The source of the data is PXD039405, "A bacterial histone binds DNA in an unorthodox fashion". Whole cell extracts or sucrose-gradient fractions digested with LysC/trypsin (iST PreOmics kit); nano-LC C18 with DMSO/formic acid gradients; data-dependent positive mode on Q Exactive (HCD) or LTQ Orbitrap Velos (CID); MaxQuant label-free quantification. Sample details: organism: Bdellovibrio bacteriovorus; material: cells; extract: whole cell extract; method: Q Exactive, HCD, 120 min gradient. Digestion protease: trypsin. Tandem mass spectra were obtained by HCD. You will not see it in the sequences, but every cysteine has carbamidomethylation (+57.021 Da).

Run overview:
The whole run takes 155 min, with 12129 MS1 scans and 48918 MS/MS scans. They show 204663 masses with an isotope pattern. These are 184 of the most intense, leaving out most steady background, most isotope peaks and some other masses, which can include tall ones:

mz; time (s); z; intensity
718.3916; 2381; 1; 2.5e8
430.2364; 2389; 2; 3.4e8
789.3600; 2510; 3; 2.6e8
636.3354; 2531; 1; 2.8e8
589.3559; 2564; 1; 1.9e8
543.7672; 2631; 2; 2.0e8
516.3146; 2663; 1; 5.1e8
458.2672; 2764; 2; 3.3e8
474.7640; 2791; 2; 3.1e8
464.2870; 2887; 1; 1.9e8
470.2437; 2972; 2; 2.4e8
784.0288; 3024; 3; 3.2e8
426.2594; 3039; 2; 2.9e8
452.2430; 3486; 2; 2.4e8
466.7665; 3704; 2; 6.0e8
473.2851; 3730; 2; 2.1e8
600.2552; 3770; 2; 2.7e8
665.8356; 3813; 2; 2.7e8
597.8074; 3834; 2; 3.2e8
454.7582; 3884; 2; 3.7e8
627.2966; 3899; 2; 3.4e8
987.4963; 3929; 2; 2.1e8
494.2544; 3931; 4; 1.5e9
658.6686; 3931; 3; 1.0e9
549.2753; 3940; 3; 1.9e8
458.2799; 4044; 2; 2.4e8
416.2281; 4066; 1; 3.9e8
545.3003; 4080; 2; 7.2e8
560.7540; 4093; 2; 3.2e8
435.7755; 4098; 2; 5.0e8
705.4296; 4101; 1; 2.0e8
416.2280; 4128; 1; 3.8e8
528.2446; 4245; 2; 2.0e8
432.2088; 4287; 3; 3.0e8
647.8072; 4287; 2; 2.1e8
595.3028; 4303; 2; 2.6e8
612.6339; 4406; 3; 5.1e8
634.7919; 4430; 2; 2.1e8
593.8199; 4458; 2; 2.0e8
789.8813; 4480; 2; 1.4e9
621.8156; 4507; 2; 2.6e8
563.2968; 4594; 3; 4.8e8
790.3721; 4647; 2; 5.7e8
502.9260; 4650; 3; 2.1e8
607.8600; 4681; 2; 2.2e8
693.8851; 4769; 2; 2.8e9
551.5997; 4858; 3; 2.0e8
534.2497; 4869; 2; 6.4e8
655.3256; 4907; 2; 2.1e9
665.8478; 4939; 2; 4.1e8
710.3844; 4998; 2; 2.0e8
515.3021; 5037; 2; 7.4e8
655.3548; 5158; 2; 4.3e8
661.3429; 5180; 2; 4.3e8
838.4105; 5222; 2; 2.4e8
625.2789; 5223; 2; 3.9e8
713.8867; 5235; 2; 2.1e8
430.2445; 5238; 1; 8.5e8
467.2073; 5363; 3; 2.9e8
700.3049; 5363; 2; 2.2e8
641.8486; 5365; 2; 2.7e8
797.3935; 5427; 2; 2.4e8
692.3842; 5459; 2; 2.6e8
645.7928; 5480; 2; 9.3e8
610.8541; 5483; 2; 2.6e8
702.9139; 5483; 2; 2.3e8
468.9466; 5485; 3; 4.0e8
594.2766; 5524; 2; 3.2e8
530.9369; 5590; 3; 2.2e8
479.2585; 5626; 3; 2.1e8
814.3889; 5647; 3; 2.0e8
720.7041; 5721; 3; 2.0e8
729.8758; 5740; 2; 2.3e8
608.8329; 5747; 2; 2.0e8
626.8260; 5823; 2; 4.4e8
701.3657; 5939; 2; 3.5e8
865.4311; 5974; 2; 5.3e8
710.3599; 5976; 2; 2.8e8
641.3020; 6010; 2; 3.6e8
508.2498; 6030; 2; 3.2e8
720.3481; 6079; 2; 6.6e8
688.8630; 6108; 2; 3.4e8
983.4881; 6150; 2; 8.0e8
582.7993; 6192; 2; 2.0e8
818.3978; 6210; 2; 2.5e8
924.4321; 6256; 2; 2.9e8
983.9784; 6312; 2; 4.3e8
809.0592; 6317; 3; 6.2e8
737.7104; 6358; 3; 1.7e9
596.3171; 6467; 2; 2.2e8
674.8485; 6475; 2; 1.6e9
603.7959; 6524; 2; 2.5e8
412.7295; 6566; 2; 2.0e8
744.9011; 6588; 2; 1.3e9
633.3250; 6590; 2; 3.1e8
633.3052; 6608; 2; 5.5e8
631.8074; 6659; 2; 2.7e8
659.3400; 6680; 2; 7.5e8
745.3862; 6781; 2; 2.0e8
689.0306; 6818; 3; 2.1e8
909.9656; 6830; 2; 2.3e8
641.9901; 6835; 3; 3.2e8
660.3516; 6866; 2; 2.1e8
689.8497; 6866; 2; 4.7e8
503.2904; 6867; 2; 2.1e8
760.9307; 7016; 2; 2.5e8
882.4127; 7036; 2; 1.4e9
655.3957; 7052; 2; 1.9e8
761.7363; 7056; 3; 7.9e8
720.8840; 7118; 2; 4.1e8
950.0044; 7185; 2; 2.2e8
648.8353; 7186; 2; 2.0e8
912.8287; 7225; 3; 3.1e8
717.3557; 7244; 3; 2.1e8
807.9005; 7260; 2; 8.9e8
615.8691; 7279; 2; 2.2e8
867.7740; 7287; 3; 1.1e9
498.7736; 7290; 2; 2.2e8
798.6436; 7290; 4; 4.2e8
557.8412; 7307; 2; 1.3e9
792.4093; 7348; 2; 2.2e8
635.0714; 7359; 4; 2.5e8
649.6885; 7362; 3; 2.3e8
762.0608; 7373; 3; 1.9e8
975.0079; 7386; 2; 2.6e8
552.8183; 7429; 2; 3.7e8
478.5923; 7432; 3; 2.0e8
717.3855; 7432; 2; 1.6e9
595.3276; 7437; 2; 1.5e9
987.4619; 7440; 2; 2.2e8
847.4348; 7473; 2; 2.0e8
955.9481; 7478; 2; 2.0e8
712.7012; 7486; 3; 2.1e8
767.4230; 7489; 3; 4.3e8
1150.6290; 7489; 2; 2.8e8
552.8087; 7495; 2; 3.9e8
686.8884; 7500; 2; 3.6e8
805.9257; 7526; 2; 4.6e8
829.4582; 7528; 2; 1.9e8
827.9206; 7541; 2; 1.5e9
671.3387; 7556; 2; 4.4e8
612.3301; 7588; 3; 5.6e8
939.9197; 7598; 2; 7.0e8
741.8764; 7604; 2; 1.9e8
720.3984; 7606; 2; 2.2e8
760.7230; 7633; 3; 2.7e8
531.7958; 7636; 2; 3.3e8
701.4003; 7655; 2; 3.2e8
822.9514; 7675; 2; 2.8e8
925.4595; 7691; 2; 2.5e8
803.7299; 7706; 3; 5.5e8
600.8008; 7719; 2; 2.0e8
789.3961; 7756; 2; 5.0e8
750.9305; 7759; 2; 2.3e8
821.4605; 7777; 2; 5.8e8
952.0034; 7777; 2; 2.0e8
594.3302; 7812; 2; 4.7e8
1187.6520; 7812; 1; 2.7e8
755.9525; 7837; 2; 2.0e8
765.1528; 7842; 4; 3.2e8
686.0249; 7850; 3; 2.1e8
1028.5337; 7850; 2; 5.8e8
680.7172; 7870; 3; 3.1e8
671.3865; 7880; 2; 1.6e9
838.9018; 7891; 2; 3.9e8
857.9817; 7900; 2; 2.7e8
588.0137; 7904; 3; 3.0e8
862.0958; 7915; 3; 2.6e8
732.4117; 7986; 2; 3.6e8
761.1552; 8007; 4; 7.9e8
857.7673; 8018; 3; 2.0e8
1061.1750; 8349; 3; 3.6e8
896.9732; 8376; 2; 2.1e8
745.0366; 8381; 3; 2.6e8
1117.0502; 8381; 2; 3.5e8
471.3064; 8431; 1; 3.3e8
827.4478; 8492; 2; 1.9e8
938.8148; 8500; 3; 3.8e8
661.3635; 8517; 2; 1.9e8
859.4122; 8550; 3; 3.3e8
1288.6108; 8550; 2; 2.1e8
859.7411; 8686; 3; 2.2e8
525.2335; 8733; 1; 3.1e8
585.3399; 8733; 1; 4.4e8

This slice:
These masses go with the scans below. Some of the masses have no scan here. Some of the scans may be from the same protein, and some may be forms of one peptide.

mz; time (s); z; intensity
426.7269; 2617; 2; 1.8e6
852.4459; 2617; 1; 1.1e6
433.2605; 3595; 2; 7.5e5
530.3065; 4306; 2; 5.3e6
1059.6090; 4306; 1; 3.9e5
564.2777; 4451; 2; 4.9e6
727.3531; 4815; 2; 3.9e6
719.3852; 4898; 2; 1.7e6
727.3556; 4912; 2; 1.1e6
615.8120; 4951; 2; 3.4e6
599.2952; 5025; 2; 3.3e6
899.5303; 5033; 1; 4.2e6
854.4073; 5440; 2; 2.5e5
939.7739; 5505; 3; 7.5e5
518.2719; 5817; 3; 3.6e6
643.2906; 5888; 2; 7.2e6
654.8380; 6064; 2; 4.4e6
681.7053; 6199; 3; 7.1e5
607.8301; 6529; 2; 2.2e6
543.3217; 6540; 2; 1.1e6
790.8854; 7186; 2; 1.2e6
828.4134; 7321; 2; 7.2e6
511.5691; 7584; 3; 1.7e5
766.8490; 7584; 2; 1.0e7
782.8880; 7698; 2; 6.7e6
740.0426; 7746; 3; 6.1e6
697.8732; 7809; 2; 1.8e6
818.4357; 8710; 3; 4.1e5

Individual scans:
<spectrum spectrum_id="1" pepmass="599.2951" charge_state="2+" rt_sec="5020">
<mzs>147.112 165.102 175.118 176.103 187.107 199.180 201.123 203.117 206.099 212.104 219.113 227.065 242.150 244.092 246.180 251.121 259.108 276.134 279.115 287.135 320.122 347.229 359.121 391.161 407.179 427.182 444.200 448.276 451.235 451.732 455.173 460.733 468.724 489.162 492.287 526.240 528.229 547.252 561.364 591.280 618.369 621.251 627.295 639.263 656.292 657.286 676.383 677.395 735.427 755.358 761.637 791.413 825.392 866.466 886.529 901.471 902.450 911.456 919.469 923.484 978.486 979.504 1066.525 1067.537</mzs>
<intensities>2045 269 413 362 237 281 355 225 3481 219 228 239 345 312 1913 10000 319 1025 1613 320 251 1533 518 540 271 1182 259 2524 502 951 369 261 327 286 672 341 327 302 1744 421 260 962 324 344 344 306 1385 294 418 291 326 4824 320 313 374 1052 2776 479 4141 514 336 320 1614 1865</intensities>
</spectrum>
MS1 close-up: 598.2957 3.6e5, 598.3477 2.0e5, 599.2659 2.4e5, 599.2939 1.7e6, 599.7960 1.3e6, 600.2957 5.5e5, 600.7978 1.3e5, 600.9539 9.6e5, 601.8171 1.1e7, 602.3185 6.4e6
Peak assignments: 147.11: y(1), 246.18: y(2), 347.23: y(3), 448.28: y(4), 561.36: y(5), 676.38: y(6), 791.41: y(7), 919.47: y(8), 279.12: b(2), 407.18: b(3), 901.47: y(8)-H2O, 902.45: y(8)-NH3, 451.24: y(8)-H2O^2, 451.73: y(8)-NH3^2, 251.12: a(2), 201.12: internal TV, 244.09: internal QD, 276.13: internal FQ, 359.12: internal QDD, 391.16: internal FQD
Sequence: MFQDDITTVK
Certainty: high
From: Tryptophan 2,3-dioxygenase (kynA, Q6MM37)

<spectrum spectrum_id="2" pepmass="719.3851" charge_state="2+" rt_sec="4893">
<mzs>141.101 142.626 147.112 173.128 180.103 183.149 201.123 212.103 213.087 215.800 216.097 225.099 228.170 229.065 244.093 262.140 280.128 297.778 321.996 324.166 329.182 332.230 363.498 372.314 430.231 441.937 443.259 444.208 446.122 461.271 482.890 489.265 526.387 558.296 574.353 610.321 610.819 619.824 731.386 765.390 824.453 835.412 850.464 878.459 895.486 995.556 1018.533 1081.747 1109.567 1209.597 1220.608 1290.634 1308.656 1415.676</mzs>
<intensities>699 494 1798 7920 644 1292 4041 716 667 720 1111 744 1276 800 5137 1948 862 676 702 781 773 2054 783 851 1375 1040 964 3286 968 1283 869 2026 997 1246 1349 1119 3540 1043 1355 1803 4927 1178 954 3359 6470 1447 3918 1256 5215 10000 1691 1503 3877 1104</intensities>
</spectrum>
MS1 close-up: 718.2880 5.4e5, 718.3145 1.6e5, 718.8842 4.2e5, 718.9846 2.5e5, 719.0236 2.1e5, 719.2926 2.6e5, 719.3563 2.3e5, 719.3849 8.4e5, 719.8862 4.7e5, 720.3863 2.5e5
Peak assignments: 147.11: y(1), 262.14: y(2), 489.27: y(4), 731.39: y(6), 878.46: y(7), 1209.60: y(10), 1308.66: y(11), 228.17: b(2), 835.41: b(7), 1290.63: b(11)
Sequence: KVTTEFEINLDK selected as M+1
Certainty: high
From: Transcriptional regulator, MarR family (Bd0646, Q6MQ39)

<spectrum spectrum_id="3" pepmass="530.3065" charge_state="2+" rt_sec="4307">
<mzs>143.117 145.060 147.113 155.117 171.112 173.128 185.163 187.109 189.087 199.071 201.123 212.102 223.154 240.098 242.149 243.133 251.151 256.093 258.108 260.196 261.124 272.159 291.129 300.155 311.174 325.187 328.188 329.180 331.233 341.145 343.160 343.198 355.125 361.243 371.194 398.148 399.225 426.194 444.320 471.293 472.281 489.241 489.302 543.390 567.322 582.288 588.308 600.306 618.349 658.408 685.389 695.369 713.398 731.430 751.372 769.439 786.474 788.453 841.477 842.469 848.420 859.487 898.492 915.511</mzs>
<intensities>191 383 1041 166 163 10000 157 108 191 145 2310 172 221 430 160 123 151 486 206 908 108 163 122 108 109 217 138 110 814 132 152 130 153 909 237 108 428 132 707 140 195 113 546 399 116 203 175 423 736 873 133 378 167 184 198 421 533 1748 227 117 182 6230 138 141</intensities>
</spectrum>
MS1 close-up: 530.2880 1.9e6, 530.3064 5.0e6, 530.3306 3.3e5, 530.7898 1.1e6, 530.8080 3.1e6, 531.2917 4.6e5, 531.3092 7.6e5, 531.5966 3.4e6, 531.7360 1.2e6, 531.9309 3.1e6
Peak assignments: 147.11: y(1), 260.20: y(2), 361.24: y(3), 489.30: y(4), 618.35: y(5), 731.43: y(6), 788.45: y(7), 859.49: y(8), 201.12: b(2), 272.16: b(3), 329.18: b(4), 471.29: y(4)-H2O, 472.28: y(4)-NH3, 841.48: y(8)-H2O, 842.47: y(8)-NH3, 311.17: b(4)-H2O, 173.13: a(2), 143.12: internal VA-CO, 171.11: internal VA, 240.10: internal EQ-H2O, 242.15: internal AGL, 243.13: internal LE, 258.11: internal EQ, 300.16: internal GLE, 325.19: internal QTL-H2O, 343.20: internal QTL, 371.19: internal LEQ
Sequence: TVAGLEQTLK
Certainty: high
From: Tryptophan 2,3-dioxygenase (kynA, Q6MM37)
Probable co-eluting peptide: GSEQDVIALK, 2+, precursor 530.29. Ions: 145.06: b(2), 331.23: y(3), 444.32: y(4), 543.39: y(5), 658.41: y(6), 786.47: y(7), 915.51: y(8)

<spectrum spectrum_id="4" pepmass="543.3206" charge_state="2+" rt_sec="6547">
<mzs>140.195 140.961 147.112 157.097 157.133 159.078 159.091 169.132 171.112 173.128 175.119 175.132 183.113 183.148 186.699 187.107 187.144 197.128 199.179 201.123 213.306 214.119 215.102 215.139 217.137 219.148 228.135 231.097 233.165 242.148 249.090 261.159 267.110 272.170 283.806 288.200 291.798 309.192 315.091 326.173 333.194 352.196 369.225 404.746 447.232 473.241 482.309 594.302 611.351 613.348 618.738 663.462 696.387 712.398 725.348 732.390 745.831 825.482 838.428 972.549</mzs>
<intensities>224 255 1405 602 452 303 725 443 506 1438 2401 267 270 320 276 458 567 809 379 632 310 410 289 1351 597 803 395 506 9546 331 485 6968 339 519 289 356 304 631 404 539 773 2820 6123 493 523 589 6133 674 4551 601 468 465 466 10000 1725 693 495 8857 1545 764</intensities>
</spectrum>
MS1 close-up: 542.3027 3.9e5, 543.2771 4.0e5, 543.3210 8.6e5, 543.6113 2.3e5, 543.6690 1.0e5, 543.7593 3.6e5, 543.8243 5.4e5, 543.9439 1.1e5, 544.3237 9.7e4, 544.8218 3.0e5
Peak assignments: 175.12: y(1), 272.17: y(2), 369.23: y(3), 482.31: y(4), 611.35: y(5), 712.40: y(6), 825.48: y(7), 972.55: y(8), 261.16: b(2), 352.20: y(3)-NH3, 233.17: a(2), 187.14: internal LT-CO, 197.13: internal LT-H2O, 215.14: internal LT, 231.10: internal TE
Sequence: LFLTEIPPR
Certainty: high
From: Transcriptional regulator, MarR family (Bd0646, Q6MQ39)

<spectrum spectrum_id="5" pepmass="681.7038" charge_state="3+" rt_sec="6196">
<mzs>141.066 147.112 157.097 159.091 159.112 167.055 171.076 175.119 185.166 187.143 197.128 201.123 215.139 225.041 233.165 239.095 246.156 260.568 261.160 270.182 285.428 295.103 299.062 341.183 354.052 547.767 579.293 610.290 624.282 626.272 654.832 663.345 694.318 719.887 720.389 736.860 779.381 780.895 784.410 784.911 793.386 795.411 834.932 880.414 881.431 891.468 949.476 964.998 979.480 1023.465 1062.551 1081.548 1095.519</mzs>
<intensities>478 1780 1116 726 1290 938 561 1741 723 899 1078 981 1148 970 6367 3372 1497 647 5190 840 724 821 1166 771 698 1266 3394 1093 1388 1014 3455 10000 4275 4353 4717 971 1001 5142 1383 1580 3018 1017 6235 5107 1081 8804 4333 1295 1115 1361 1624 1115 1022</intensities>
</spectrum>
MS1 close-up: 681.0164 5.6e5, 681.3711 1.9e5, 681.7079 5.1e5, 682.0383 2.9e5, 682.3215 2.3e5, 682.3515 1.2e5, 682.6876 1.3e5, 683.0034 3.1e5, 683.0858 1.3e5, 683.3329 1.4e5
Peak assignments: 175.12: y(1), 246.16: y(2), 663.35: y(11)^2, 719.89: y(12)^2, 784.41: y(13)^2, 834.93: y(14)^2, 891.47: y(15)^2, 261.16: b(2), 654.83: y(11)-NH3^2, 233.17: a(2), 187.14: internal LT-CO, 197.13: internal LT-H2O, 215.14: internal LT, 720.39: y(12)^2 isotope, 784.91: y(13)^2 isotope
Sequence: LFLTEIPPRETIQEEAR selected as M+1
Certainty: high
From: Transcriptional regulator, MarR family (Bd0646, Q6MQ39)

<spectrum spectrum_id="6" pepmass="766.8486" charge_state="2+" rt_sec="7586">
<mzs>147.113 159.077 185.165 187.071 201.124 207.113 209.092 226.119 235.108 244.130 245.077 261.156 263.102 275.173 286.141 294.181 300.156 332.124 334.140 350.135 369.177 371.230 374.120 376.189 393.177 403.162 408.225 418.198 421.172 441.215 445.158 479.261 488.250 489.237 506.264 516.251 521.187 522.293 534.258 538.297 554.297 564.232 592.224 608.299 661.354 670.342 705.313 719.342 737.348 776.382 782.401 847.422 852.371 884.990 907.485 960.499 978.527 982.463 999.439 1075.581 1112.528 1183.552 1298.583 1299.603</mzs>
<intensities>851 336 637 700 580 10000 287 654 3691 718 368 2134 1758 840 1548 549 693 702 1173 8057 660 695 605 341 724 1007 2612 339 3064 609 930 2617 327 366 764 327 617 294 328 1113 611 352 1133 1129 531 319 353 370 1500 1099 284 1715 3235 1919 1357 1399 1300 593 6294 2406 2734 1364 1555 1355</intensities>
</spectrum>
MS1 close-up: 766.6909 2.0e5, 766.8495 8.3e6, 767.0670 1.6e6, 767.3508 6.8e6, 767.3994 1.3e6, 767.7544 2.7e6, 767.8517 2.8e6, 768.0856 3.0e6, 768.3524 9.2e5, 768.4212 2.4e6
Peak assignments: 147.11: y(1), 261.16: y(2), 408.23: y(3), 479.26: y(4), 608.30: y(5), 737.35: y(6), 369.18: y(6)^2, 852.37: y(7), 999.44: y(8), 1112.53: y(9), 1183.55: y(10), 1298.58: y(11), 235.11: b(2), 350.14: b(3), 421.17: b(4), 534.26: b(5), 244.13: y(2)-NH3, 719.34: y(6)-H2O, 332.12: b(3)-H2O, 403.16: b(4)-H2O, 516.25: b(5)-H2O, 207.11: a(2), 393.18: a(4), 506.26: a(5), 159.08: internal DA-CO, 187.07: internal DA, 245.08: internal DE, 263.10: internal FD, 300.16: internal DAL, 334.14: internal FDA, 374.12: internal DEE, 376.19: internal LFD, 445.16: internal DEEA, 521.19: internal FDEE
Sequence: SFDALFDEEAFNK
Certainty: high
From: Tryptophan 2,3-dioxygenase (kynA, Q6MM37)
Probable co-eluting peptide: LGDLPGNLM[+15.9949]TPTILADSAVEGAK, 3+, precursor 767.07. Ions: 275.17: y(3), 286.14: b(3), 661.35: y(7), 776.38: y(8), 960.50: y(10)

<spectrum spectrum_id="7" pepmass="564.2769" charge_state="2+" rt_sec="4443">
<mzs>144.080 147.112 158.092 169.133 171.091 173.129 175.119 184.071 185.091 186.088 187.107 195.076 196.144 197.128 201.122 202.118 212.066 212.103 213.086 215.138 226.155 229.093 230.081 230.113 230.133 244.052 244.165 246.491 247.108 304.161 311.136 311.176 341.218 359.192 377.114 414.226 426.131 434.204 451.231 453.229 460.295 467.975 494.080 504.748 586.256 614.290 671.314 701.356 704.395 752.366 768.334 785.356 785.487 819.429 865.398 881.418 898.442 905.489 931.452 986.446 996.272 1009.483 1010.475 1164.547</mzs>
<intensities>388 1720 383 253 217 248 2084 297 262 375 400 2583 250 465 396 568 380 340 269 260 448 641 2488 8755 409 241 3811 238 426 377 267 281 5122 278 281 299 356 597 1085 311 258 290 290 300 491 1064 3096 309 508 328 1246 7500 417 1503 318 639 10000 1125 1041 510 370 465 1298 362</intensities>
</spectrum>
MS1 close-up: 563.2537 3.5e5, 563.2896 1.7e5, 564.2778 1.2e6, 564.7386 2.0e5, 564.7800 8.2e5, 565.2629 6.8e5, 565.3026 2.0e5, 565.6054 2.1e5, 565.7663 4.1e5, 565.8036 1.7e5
Peak assignments: 175.12: y(1), 304.16: y(2), 451.23: y(3), 614.29: y(4), 671.31: y(5), 785.36: y(6), 898.44: y(7), 230.11: b(2), 158.09: y(1)-NH3, 434.20: y(3)-NH3, 768.33: y(6)-NH3, 881.42: y(7)-NH3, 504.75: y(8)-H2O^2, 212.10: b(2)-H2O, 213.09: b(2)-NH3, 202.12: a(2), 311.14: internal YF
Sequence: TQINGYFER
Certainty: high
From: Transcriptional regulator, MarR family (Bd0646, Q6MQ39)
Probable co-eluting peptide: YM[+15.9949]DYSLPPK, 2+, precursor 565.27. Ions: 147.11: y(1), 244.17: y(2), 341.22: y(3), 426.13: b(3), 704.40: y(6), 819.43: y(7)

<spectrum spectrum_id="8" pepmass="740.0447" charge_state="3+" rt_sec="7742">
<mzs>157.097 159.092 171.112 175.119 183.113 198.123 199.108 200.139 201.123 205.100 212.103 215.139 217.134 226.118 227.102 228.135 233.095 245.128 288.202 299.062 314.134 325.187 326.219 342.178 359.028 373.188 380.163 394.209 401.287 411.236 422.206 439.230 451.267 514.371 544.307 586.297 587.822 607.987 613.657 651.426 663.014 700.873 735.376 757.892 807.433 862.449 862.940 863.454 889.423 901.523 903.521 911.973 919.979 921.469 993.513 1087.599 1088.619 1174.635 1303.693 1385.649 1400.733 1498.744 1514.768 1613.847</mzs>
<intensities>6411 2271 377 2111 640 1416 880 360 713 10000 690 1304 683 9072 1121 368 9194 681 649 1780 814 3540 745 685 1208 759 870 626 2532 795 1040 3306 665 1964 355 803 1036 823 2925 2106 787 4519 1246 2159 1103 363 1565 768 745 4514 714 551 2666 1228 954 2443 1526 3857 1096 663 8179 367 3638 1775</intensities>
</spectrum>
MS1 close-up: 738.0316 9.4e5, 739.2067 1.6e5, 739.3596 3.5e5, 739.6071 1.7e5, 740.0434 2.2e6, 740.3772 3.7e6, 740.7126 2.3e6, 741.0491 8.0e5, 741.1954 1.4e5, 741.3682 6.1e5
Peak assignments: 175.12: y(1), 288.20: y(2), 401.29: y(3), 514.37: y(4), 651.43: y(5), 326.22: y(5)^2, 901.52: y(7), 451.27: y(7)^2, 1087.60: y(8), 544.31: y(8)^2, 1174.64: y(9), 587.82: y(9)^2, 1303.69: y(10), 1400.73: y(11), 700.87: y(11)^2, 1514.77: y(12), 757.89: y(12)^2, 1613.85: y(13), 807.43: y(13)^2, 919.98: y(15)^2, 613.66: y(15)^3, 993.51: y(16)^2, 233.10: b(2), 380.16: b(3), 862.45: y(14)-H2O^2, 862.94: y(14)-NH3^2, 205.10: a(2), 198.12: internal PQ-CO, 199.11: internal PE-CO, 200.14: internal QV-CO, 212.10: internal NP, 217.13: internal FP-CO, 226.12: internal PQ, 227.10: internal PE, 228.14: internal QV, 245.13: internal FP, 314.13: internal PES, 325.19: internal PQV, 342.18: internal QVN, 373.19: internal FPQ, 439.23: internal PQVN, 159.09: immonium W
Sequence: TMFPQVNPESWYSHILLR
Certainty: high
From: Transcriptional regulator, MarR family (Bd0646, Q6MQ39)

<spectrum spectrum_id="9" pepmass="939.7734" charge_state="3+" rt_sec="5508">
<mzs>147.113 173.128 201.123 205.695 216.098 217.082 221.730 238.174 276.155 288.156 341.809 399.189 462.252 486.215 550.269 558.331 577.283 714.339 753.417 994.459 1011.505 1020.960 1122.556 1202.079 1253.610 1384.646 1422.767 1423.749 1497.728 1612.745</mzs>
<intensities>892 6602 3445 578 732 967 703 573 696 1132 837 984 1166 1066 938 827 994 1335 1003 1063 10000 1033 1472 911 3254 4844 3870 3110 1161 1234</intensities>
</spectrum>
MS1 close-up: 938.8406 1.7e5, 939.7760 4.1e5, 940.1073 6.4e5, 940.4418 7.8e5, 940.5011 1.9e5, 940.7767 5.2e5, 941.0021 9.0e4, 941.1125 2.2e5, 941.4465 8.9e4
Peak assignments: 147.11: y(1), 276.16: y(2), 462.25: y(4), 577.28: y(5), 714.34: y(6), 1011.51: y(9), 1253.61: y(11), 1384.65: y(12), 1497.73: y(13), 201.12: b(2), 288.16: b(3), 1020.96: y(18)-NH3^2, 399.19: b(4)-H2O, 486.22: b(5)-H2O, 173.13: a(2), 216.10: internal SQ, 217.08: internal SE
Sequence: SLSESQQGEM[+15.9949]LNIMNQPSLHDSVEK
Certainty: fairly high
From: Tryptophan 2,3-dioxygenase (kynA, Q6MM37)

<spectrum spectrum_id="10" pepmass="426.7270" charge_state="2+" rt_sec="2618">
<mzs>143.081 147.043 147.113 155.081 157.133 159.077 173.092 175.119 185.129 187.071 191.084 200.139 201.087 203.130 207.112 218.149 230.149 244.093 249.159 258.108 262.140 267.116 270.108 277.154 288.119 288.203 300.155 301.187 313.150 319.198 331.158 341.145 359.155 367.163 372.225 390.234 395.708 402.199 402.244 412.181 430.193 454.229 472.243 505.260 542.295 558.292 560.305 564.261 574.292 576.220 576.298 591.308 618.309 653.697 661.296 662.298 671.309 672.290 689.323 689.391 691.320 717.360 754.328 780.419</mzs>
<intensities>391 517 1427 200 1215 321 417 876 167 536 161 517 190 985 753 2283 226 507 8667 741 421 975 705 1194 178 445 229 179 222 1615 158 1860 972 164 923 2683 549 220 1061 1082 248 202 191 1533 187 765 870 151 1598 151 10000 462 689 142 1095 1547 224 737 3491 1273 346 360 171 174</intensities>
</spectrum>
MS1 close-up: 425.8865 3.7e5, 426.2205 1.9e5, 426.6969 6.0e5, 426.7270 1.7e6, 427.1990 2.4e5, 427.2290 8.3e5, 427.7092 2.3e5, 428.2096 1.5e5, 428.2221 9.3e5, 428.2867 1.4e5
Peak assignments: 147.11: y(1), 218.15: y(2), 319.20: y(3), 390.23: y(4), 505.26: y(5), 576.30: y(6), 277.15: b(2), 200.14: y(2)-H2O, 301.19: y(3)-H2O, 372.23: y(4)-H2O, 558.29: y(6)-H2O, 249.16: a(2), 155.08: internal AT-H2O, 157.13: internal LA-CO, 159.08: internal AD-CO, 173.09: internal AT, 185.13: internal LA, 187.07: internal AD, 258.11: internal ADA, 270.11: internal DAT-H2O, 288.12: internal DAT, 300.16: internal LAD, 359.16: internal ADAT
Sequence: YLADATAK
Certainty: high
From: Tryptophan 2,3-dioxygenase (kynA, Q6MM37)

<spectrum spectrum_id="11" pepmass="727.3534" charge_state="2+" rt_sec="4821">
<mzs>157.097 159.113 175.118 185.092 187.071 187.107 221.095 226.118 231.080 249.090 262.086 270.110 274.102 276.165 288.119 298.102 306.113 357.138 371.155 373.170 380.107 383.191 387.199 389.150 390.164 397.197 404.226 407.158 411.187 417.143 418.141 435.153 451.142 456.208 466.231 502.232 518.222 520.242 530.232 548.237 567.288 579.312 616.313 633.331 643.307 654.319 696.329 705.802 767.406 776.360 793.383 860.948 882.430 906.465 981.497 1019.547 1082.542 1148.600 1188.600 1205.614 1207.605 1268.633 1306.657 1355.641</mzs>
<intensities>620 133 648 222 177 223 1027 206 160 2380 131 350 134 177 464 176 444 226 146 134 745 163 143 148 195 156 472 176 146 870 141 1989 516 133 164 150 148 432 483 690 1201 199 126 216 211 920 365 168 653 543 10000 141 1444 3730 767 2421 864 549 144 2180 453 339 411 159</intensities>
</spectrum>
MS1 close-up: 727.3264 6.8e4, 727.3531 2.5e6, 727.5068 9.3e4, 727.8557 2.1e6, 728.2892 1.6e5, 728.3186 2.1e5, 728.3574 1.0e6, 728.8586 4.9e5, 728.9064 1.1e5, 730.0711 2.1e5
Peak assignments: 175.12: y(1), 276.17: y(2), 404.23: y(3), 567.29: y(4), 696.33: y(5), 793.38: y(6), 397.20: y(6)^2, 906.47: y(7), 1019.55: y(8), 1148.60: y(9), 1205.61: y(10), 1306.66: y(11), 249.09: b(2), 306.11: b(3), 435.15: b(4), 548.24: b(5), 387.20: y(3)-NH3, 776.36: y(6)-NH3, 1188.60: y(10)-NH3, 185.09: b(2)-CH4SO, 231.08: b(2)-H2O, 371.16: b(4)-CH4SO, 417.14: b(4)-H2O, 530.23: b(5)-H2O, 643.31: b(6)-H2O, 221.10: a(2), 407.16: a(4), 520.24: a(5), 187.07: internal GE, 270.11: internal TGE-H2O, 288.12: internal TGE, 390.16: internal PEY, 518.22: internal PEYQ
Sequence: M[+15.9949]TGEILPEYQTR
Certainty: high
From: Transcriptional regulator, MarR family (Bd0646, Q6MQ39)

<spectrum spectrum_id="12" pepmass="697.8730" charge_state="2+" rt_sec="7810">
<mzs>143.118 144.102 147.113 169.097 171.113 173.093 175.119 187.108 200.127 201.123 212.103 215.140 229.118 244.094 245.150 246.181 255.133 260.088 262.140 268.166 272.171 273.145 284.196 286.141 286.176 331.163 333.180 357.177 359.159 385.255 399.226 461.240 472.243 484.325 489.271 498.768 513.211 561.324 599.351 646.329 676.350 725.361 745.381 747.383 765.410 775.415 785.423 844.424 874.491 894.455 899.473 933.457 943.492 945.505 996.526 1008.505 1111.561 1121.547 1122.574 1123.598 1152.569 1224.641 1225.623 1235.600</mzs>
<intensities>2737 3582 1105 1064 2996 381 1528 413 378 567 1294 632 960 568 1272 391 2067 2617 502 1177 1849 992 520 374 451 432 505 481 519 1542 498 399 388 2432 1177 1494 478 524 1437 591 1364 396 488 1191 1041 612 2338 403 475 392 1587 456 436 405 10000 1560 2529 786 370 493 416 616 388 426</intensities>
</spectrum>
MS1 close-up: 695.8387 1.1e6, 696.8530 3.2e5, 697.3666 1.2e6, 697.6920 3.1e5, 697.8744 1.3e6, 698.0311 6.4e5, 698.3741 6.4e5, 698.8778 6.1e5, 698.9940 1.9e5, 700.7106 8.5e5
Peak assignments: 175.12: y(1), 272.17: y(2), 385.26: y(3), 484.33: y(4), 599.35: y(5), 785.42: y(6), 899.47: y(7), 996.53: y(8), 498.77: y(8)^2, 1111.56: y(9), 1224.64: y(10), 171.11: b(2), 284.20: b(3), 399.23: b(4), 143.12: a(2), 201.12: internal LD-CO, 212.10: internal PN, 229.12: internal LD, 513.21: internal DPNW, 725.36: internal PNWDVL
Sequence: GLLDPNWDVLPR
Certainty: high
From: ABC-type phosphonates transport system permease protein (phnE, Q6MIP8)

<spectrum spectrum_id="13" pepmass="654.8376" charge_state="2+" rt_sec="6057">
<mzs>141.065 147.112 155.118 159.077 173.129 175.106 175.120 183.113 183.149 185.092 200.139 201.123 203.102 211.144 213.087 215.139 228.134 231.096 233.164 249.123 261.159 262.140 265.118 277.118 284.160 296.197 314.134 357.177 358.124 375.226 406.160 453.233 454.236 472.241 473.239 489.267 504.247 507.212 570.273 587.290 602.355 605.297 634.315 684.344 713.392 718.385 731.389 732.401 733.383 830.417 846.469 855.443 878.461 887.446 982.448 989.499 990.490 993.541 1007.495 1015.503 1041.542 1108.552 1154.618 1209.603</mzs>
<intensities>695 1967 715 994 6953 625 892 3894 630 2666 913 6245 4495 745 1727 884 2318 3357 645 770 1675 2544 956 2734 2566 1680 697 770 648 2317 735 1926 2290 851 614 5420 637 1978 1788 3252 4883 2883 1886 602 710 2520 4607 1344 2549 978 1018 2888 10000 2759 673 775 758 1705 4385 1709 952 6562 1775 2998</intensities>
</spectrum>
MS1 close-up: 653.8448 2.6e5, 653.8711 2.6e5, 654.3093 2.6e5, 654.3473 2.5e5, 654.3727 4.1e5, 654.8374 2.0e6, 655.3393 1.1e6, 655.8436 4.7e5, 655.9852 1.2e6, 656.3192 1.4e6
Peak assignments: 147.11: y(1), 262.14: y(2), 375.23: y(3), 489.27: y(4), 602.36: y(5), 731.39: y(6), 878.46: y(7), 1007.50: y(8), 504.25: y(8)^2, 1108.55: y(9), 1209.60: y(10), 605.30: y(10)^2, 201.12: b(2), 472.24: y(4)-NH3, 713.39: y(6)-H2O, 989.50: y(8)-H2O, 990.49: y(8)-NH3, 183.11: b(2)-H2O, 284.16: b(3)-H2O, 173.13: a(2), 175.11: internal TT-CO, 185.09: internal TT-H2O, 200.14: internal IN-CO, 203.10: internal TT, 213.09: internal TE-H2O, 228.13: internal IN, 231.10: internal TE, 249.12: internal EF-CO, 277.12: internal EF, 357.18: internal EIN, 406.16: internal EFE
Sequence: VTTEFEINLDK
Certainty: high
From: Transcriptional regulator, MarR family (Bd0646, Q6MQ39)

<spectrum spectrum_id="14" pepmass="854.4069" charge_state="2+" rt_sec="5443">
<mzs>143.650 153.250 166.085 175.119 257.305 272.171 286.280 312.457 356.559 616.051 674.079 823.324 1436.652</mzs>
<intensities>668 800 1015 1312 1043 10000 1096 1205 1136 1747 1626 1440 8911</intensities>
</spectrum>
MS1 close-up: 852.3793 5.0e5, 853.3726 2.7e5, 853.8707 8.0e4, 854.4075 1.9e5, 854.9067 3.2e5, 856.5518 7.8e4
Peak assignments: none made
Sequence: unknown

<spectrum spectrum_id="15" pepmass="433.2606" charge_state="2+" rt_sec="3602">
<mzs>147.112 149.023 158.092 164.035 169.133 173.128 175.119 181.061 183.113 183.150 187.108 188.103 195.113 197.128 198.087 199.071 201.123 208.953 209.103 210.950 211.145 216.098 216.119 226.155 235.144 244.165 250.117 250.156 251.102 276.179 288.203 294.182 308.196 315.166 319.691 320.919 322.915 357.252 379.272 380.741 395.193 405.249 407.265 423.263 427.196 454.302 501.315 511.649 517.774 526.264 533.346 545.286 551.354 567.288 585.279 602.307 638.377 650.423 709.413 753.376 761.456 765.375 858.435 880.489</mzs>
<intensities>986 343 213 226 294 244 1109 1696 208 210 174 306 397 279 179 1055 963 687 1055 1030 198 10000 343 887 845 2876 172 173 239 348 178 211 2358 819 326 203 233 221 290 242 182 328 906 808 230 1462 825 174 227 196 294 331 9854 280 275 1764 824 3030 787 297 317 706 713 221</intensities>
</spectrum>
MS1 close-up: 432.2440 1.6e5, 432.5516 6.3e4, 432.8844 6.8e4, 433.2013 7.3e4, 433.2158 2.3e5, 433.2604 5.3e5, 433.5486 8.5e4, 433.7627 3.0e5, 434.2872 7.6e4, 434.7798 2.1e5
Peak assignments: 147.11: y(1), 244.17: y(2), 357.25: y(3), 454.30: y(4), 551.35: y(5), 276.18: y(5)^2, 650.42: y(6), 216.10: b(2), 315.17: b(3), 226.16: y(2)-H2O, 761.46: y(7)-NH3, 198.09: b(2)-H2O, 199.07: b(2)-NH3, 395.19: b(4)-NH3, 188.10: a(2), 169.13: internal VP-CO, 183.15: internal PL-CO, 195.11: internal PP, 197.13: internal VP, 211.15: internal PL, 294.18: internal VPP, 308.20: internal PPL, 405.25: internal PPLP, 407.27: internal VPPL
Sequence: SQVPPLPK
Certainty: high
From: Tryptophan 2,3-dioxygenase (kynA, Q6MM37)

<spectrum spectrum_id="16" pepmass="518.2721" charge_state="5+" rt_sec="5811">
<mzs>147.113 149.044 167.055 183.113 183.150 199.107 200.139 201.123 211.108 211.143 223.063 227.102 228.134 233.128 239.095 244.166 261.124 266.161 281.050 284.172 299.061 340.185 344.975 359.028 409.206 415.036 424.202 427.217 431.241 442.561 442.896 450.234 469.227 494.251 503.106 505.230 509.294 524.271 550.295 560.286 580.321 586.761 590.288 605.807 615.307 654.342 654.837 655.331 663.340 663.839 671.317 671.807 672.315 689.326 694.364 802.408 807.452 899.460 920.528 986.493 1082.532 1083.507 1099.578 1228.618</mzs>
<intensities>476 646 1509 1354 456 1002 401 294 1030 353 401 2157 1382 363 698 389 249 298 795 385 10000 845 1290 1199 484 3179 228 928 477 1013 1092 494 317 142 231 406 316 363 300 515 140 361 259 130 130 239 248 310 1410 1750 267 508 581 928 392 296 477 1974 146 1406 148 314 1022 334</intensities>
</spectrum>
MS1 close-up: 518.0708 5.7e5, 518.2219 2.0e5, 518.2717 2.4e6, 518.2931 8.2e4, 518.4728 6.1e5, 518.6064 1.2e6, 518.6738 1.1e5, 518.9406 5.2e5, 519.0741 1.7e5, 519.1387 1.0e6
Peak assignments: 147.11: y(1), 244.17: y(2), 580.32: y(5), 694.36: y(6), 807.45: y(7), 920.53: y(8), 509.29: y(9)^2, 261.12: b(2), 505.23: b(8)^2, 586.76: b(9)^2, 671.81: b(11)^2, 233.13: a(2)
Sequence: YPPVHYHDYLGLNPLLNAQHPK selected as M+1
Certainty: fairly high
From: Tryptophan 2,3-dioxygenase (kynA, Q6MM37)

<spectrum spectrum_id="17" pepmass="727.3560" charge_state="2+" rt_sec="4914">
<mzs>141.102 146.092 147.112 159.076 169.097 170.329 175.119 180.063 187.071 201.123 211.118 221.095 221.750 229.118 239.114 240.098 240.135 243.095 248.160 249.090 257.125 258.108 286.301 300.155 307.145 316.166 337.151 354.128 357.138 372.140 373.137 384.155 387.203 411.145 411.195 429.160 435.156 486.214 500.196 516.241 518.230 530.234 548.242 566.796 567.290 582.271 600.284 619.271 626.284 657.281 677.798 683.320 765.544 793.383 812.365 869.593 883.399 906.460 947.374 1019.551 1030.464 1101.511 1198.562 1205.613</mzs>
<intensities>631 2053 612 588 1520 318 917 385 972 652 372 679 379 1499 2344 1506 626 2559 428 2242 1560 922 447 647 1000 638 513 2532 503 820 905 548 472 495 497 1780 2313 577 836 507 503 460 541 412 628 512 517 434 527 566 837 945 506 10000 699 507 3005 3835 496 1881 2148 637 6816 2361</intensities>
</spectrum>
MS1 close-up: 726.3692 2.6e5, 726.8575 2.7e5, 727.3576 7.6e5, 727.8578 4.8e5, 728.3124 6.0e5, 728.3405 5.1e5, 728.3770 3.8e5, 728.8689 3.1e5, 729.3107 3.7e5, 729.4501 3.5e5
Same precursor as scan 11, but 2 min later. Shared peaks include scan 11's b(4), b(5), y(1), y(4), y(6), y(7), y(8) and y(10).
Peak assignments: 175.12: y(1), 567.29: y(4), 793.38: y(6), 906.46: y(7), 1019.55: y(8), 1205.61: y(10), 249.09: b(2), 435.16: b(4), 548.24: b(5), 387.20: y(3)-NH3, 530.23: b(5)-H2O, 221.10: a(2), 300.16: internal GEI, 619.27: internal PEYQT
Sequence: M[+15.9949]TGEILPEYQTR
Certainty: high
From: Transcriptional regulator, MarR family (Bd0646, Q6MQ39)

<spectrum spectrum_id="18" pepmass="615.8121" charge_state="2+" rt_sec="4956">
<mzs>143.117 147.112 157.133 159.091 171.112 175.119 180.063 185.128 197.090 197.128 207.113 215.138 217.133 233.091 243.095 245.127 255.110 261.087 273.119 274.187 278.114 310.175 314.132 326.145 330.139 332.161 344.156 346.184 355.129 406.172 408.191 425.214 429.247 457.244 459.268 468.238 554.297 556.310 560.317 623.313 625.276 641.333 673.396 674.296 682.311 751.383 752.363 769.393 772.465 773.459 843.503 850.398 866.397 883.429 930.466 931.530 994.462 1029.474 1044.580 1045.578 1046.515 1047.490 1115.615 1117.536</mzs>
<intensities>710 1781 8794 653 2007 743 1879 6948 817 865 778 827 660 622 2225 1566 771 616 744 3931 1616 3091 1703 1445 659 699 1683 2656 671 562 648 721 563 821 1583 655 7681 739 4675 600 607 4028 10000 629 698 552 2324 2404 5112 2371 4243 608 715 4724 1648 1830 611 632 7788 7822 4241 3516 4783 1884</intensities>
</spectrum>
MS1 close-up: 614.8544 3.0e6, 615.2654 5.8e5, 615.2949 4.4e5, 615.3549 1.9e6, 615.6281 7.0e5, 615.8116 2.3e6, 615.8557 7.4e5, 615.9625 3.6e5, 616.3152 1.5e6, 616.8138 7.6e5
Peak assignments: 147.11: y(1), 310.18: y(2), 457.24: y(3), 554.30: y(4), 641.33: y(5), 769.39: y(6), 883.43: y(7), 1117.54: y(9), 185.13: b(2), 623.31: y(5)-H2O, 751.38: y(6)-H2O, 752.36: y(6)-NH3, 866.40: y(7)-NH3, 1029.47: y(8)-NH3, 157.13: a(2), 330.14: internal NQS, 332.16: internal SPF, 406.17: internal YNQ, 408.19: internal PFY
Sequence: LAYNQSPFYK
Certainty: high
From: Tryptophan 2,3-dioxygenase (kynA, Q6MM37)

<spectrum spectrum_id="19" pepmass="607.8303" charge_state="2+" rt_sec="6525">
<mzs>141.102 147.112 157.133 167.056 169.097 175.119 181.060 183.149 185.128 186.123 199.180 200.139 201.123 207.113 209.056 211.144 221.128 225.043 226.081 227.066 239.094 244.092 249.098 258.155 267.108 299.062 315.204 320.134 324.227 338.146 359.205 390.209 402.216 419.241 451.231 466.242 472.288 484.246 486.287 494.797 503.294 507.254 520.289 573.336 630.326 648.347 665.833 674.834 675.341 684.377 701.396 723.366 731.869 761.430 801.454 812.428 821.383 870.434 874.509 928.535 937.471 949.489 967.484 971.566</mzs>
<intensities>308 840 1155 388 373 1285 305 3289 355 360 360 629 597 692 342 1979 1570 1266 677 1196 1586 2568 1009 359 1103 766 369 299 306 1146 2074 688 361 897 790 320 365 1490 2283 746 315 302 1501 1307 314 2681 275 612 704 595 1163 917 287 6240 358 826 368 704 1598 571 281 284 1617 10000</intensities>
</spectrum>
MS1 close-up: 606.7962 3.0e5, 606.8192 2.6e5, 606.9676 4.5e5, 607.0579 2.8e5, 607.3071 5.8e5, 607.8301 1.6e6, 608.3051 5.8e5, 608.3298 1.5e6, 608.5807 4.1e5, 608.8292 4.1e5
Peak assignments: 175.12: y(1), 419.24: y(3), 520.29: y(4), 648.35: y(5), 761.43: y(6), 874.51: y(7), 971.57: y(8), 486.29: y(8)^2, 244.09: b(2), 402.22: y(3)-NH3, 630.33: y(5)-H2O, 226.08: b(2)-H2O, 227.07: b(2)-NH3, 183.15: internal PI-CO, 211.14: internal PI, 324.23: internal PIL
Sequence: DQPILQTPFR
Certainty: high
From: Tryptophan 2,3-dioxygenase (kynA, Q6MM37)

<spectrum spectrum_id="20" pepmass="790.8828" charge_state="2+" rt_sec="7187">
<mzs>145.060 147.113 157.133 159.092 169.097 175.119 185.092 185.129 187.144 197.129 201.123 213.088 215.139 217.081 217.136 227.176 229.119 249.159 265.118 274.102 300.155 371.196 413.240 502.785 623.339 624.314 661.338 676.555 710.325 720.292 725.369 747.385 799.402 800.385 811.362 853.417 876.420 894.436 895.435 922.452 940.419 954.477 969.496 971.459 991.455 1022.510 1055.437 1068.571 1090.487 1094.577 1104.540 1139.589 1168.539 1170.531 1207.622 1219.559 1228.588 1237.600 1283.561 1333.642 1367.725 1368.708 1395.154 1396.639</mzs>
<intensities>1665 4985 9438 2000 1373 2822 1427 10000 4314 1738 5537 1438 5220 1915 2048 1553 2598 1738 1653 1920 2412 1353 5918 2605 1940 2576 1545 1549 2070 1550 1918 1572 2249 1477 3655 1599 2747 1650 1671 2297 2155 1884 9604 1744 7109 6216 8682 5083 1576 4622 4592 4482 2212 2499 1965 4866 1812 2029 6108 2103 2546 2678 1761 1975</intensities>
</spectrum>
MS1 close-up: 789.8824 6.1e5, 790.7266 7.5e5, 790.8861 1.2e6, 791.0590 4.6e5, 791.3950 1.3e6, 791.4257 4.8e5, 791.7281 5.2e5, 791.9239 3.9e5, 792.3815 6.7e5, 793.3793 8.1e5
Peak assignments: 175.12: y(1), 710.33: y(5), 940.42: y(7), 1055.44: y(8), 1168.54: y(9), 1283.56: y(10), 1396.64: y(11), 185.13: b(2), 413.24: b(4), 876.42: y(7)-CH4SO, 991.46: y(8)-CH4SO, 1219.56: y(10)-CH4SO, 623.34: b(6)-H2O, 853.42: b(8)-H2O, 954.48: b(9)-CH4SO, 157.13: a(2), 159.09: immonium W
Sequence: ALLDIDETM[+15.9949]TTWR
Certainty: high
From: Tryptophan 2,3-dioxygenase (kynA, Q6MM37)

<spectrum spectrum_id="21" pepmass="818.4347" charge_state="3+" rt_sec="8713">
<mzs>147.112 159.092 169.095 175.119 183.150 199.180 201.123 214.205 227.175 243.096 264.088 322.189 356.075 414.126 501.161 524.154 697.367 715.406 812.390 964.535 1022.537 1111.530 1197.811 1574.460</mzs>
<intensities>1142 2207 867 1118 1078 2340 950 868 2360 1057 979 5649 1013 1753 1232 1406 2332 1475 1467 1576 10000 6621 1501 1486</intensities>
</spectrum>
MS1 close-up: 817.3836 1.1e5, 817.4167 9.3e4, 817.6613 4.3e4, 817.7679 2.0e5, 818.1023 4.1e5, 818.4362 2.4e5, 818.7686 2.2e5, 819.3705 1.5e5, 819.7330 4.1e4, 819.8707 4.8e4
Peak assignments: 175.12: y(1), 322.19: y(2), 697.37: y(5), 812.39: y(6), 1022.54: y(8), 227.18: b(2), 199.18: a(2)
Sequence: LIIGQVDVLETM[+15.9949]TPLDFLDFR selected as M+2
Certainty: fairly high
From: Tryptophan 2,3-dioxygenase (kynA, Q6MM37)

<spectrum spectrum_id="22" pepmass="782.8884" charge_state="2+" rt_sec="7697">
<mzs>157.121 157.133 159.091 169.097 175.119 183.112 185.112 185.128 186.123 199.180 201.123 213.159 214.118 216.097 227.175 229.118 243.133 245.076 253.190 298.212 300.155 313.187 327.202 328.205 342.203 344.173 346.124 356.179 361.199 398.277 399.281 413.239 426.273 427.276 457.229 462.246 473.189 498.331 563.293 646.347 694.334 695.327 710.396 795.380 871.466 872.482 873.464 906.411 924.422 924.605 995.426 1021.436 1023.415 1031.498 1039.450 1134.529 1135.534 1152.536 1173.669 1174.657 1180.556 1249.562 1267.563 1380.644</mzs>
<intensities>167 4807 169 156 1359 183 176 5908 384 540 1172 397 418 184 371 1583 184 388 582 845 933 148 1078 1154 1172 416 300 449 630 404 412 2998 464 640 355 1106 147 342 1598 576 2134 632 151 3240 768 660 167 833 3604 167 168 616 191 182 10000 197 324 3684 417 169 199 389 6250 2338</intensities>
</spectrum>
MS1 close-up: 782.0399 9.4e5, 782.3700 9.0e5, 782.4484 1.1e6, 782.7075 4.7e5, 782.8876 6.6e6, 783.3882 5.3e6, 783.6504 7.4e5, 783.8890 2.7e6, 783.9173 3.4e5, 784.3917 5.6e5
Compared with scan 20, this peptide measures about 15.99 Da lighter. Recurring here: scan 20's b(2), b(4) and y(1). Shifted by that mass: that scan's y(5) to 694.33, y(7) to 924.42, y(8) to 1039.45, y(9) to 1152.54, y(10) to 1267.56.
Peak assignments: 175.12: y(1), 361.20: y(2), 462.25: y(3), 563.29: y(4), 694.33: y(5), 795.38: y(6), 924.42: y(7), 1039.45: y(8), 1152.54: y(9), 1267.56: y(10), 1380.64: y(11), 185.13: b(2), 298.21: b(3), 413.24: b(4), 344.17: y(2)-NH3, 906.41: y(7)-H2O, 1021.44: y(8)-H2O, 1134.53: y(9)-H2O, 1249.56: y(10)-H2O, 157.13: a(2), 199.18: internal LL-CO, 201.12: internal LD-CO, 227.18: internal LL, 229.12: internal LD, 245.08: internal DE, 342.20: internal LLD, 346.12: internal DET, 457.23: internal LDID, 473.19: internal DIDE, 159.09: immonium W
Sequence: ALLDIDETMTTWR
Certainty: high
From: Tryptophan 2,3-dioxygenase (kynA, Q6MM37)

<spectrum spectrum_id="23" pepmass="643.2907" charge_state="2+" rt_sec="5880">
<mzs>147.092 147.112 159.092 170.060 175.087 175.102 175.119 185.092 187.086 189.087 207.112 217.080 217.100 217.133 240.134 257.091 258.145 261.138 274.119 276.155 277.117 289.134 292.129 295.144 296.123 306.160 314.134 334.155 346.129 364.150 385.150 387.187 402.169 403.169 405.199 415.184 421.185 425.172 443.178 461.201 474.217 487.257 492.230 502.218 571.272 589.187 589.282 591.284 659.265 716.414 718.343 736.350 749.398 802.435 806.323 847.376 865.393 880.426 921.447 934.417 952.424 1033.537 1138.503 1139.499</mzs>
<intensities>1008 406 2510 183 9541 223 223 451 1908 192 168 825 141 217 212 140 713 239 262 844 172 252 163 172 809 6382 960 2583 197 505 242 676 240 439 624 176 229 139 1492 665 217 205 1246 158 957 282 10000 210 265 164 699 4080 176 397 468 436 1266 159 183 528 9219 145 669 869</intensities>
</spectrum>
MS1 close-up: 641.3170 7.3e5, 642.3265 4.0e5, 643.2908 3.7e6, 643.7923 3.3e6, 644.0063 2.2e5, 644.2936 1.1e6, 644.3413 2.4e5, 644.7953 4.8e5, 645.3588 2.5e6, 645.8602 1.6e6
Peak assignments: 147.11: y(1), 276.16: y(2), 405.20: y(3), 492.23: y(4), 589.28: y(5), 295.14: y(5)^2, 736.35: y(6), 865.39: y(7), 952.42: y(8), 1138.50: y(9), 334.16: b(2), 421.19: b(3), 258.15: y(2)-H2O, 387.19: y(3)-H2O, 474.22: y(4)-H2O, 571.27: y(5)-H2O, 718.34: y(6)-H2O, 847.38: y(7)-H2O, 934.42: y(8)-H2O, 306.16: a(2), 185.09: internal PS, 189.09: internal SE-CO, 217.08: internal SE, 274.12: internal WS, 277.12: internal EF, 296.12: internal PSE-H2O, 314.13: internal PSE, 364.15: internal SEF, 443.18: internal PSEE, 461.20: internal SEFP, 159.09: immonium W, 1139.50: y(9) isotope
Sequence: FWSEFPSEEK
Certainty: high
From: Transcriptional regulator, MarR family (Bd0646, Q6MQ39)

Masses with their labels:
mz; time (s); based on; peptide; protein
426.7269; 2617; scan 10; YLADATAK; kynA
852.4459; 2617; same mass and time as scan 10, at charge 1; YLADATAK; kynA
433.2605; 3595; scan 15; SQVPPLPK; kynA
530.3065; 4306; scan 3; TVAGLEQTLK; kynA
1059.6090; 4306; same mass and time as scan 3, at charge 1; TVAGLEQTLK; kynA
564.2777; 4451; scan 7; TQINGYFER; Transcriptional regulator, MarR family (Q6MQ39)
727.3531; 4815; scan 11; M[+15.9949]TGEILPEYQTR; Transcriptional regulator, MarR family (Q6MQ39)
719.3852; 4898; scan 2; KVTTEFEINLDK selected as M+1; Transcriptional regulator, MarR family (Q6MQ39)
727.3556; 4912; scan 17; M[+15.9949]TGEILPEYQTR; Transcriptional regulator, MarR family (Q6MQ39)
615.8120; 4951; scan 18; LAYNQSPFYK; kynA
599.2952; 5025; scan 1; MFQDDITTVK; kynA
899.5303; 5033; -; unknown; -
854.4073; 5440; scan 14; unknown; -
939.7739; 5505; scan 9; SLSESQQGEM[+15.9949]LNIMNQPSLHDSVEK; kynA
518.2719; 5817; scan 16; YPPVHYHDYLGLNPLLNAQHPK selected as M+1; kynA
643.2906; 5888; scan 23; FWSEFPSEEK; Transcriptional regulator, MarR family (Q6MQ39)
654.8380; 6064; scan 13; VTTEFEINLDK; Transcriptional regulator, MarR family (Q6MQ39)
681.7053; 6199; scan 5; LFLTEIPPRETIQEEAR selected as M+1; Transcriptional regulator, MarR family (Q6MQ39)
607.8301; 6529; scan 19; DQPILQTPFR; kynA
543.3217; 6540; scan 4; LFLTEIPPR; Transcriptional regulator, MarR family (Q6MQ39)
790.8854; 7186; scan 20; ALLDIDETM[+15.9949]TTWR; kynA
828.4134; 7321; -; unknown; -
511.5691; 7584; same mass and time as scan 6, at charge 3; SFDALFDEEAFNK; kynA
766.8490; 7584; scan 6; SFDALFDEEAFNK; kynA
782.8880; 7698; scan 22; ALLDIDETMTTWR; kynA
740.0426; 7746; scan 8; TMFPQVNPESWYSHILLR; Transcriptional regulator, MarR family (Q6MQ39)
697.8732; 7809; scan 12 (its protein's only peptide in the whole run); GLLDPNWDVLPR; phnE (rests on one peptide)
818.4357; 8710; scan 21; LIIGQVDVLETM[+15.9949]TPLDFLDFR selected as M+2; kynA

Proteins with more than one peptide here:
- Scans 1, 3, 6, 9, 10, 15, 16, 18, 19, 20, 21 and 22: 11 peptides of Tryptophan 2,3-dioxygenase (kynA, Q6MM37). These scans cover residues 3-24, 89-109, 138-172, 198-207, 220-242, 267-276, 280-292, 317-324 and 342-349 of its 359 residues.
- Scans 2, 4, 5, 7, 8, 11, 13, 17 and 23: 8 peptides of Transcriptional regulator, MarR family (Bd0646, Q6MQ39). These scans cover residues 12-58, 135-146 and 150-168 of its 183 residues.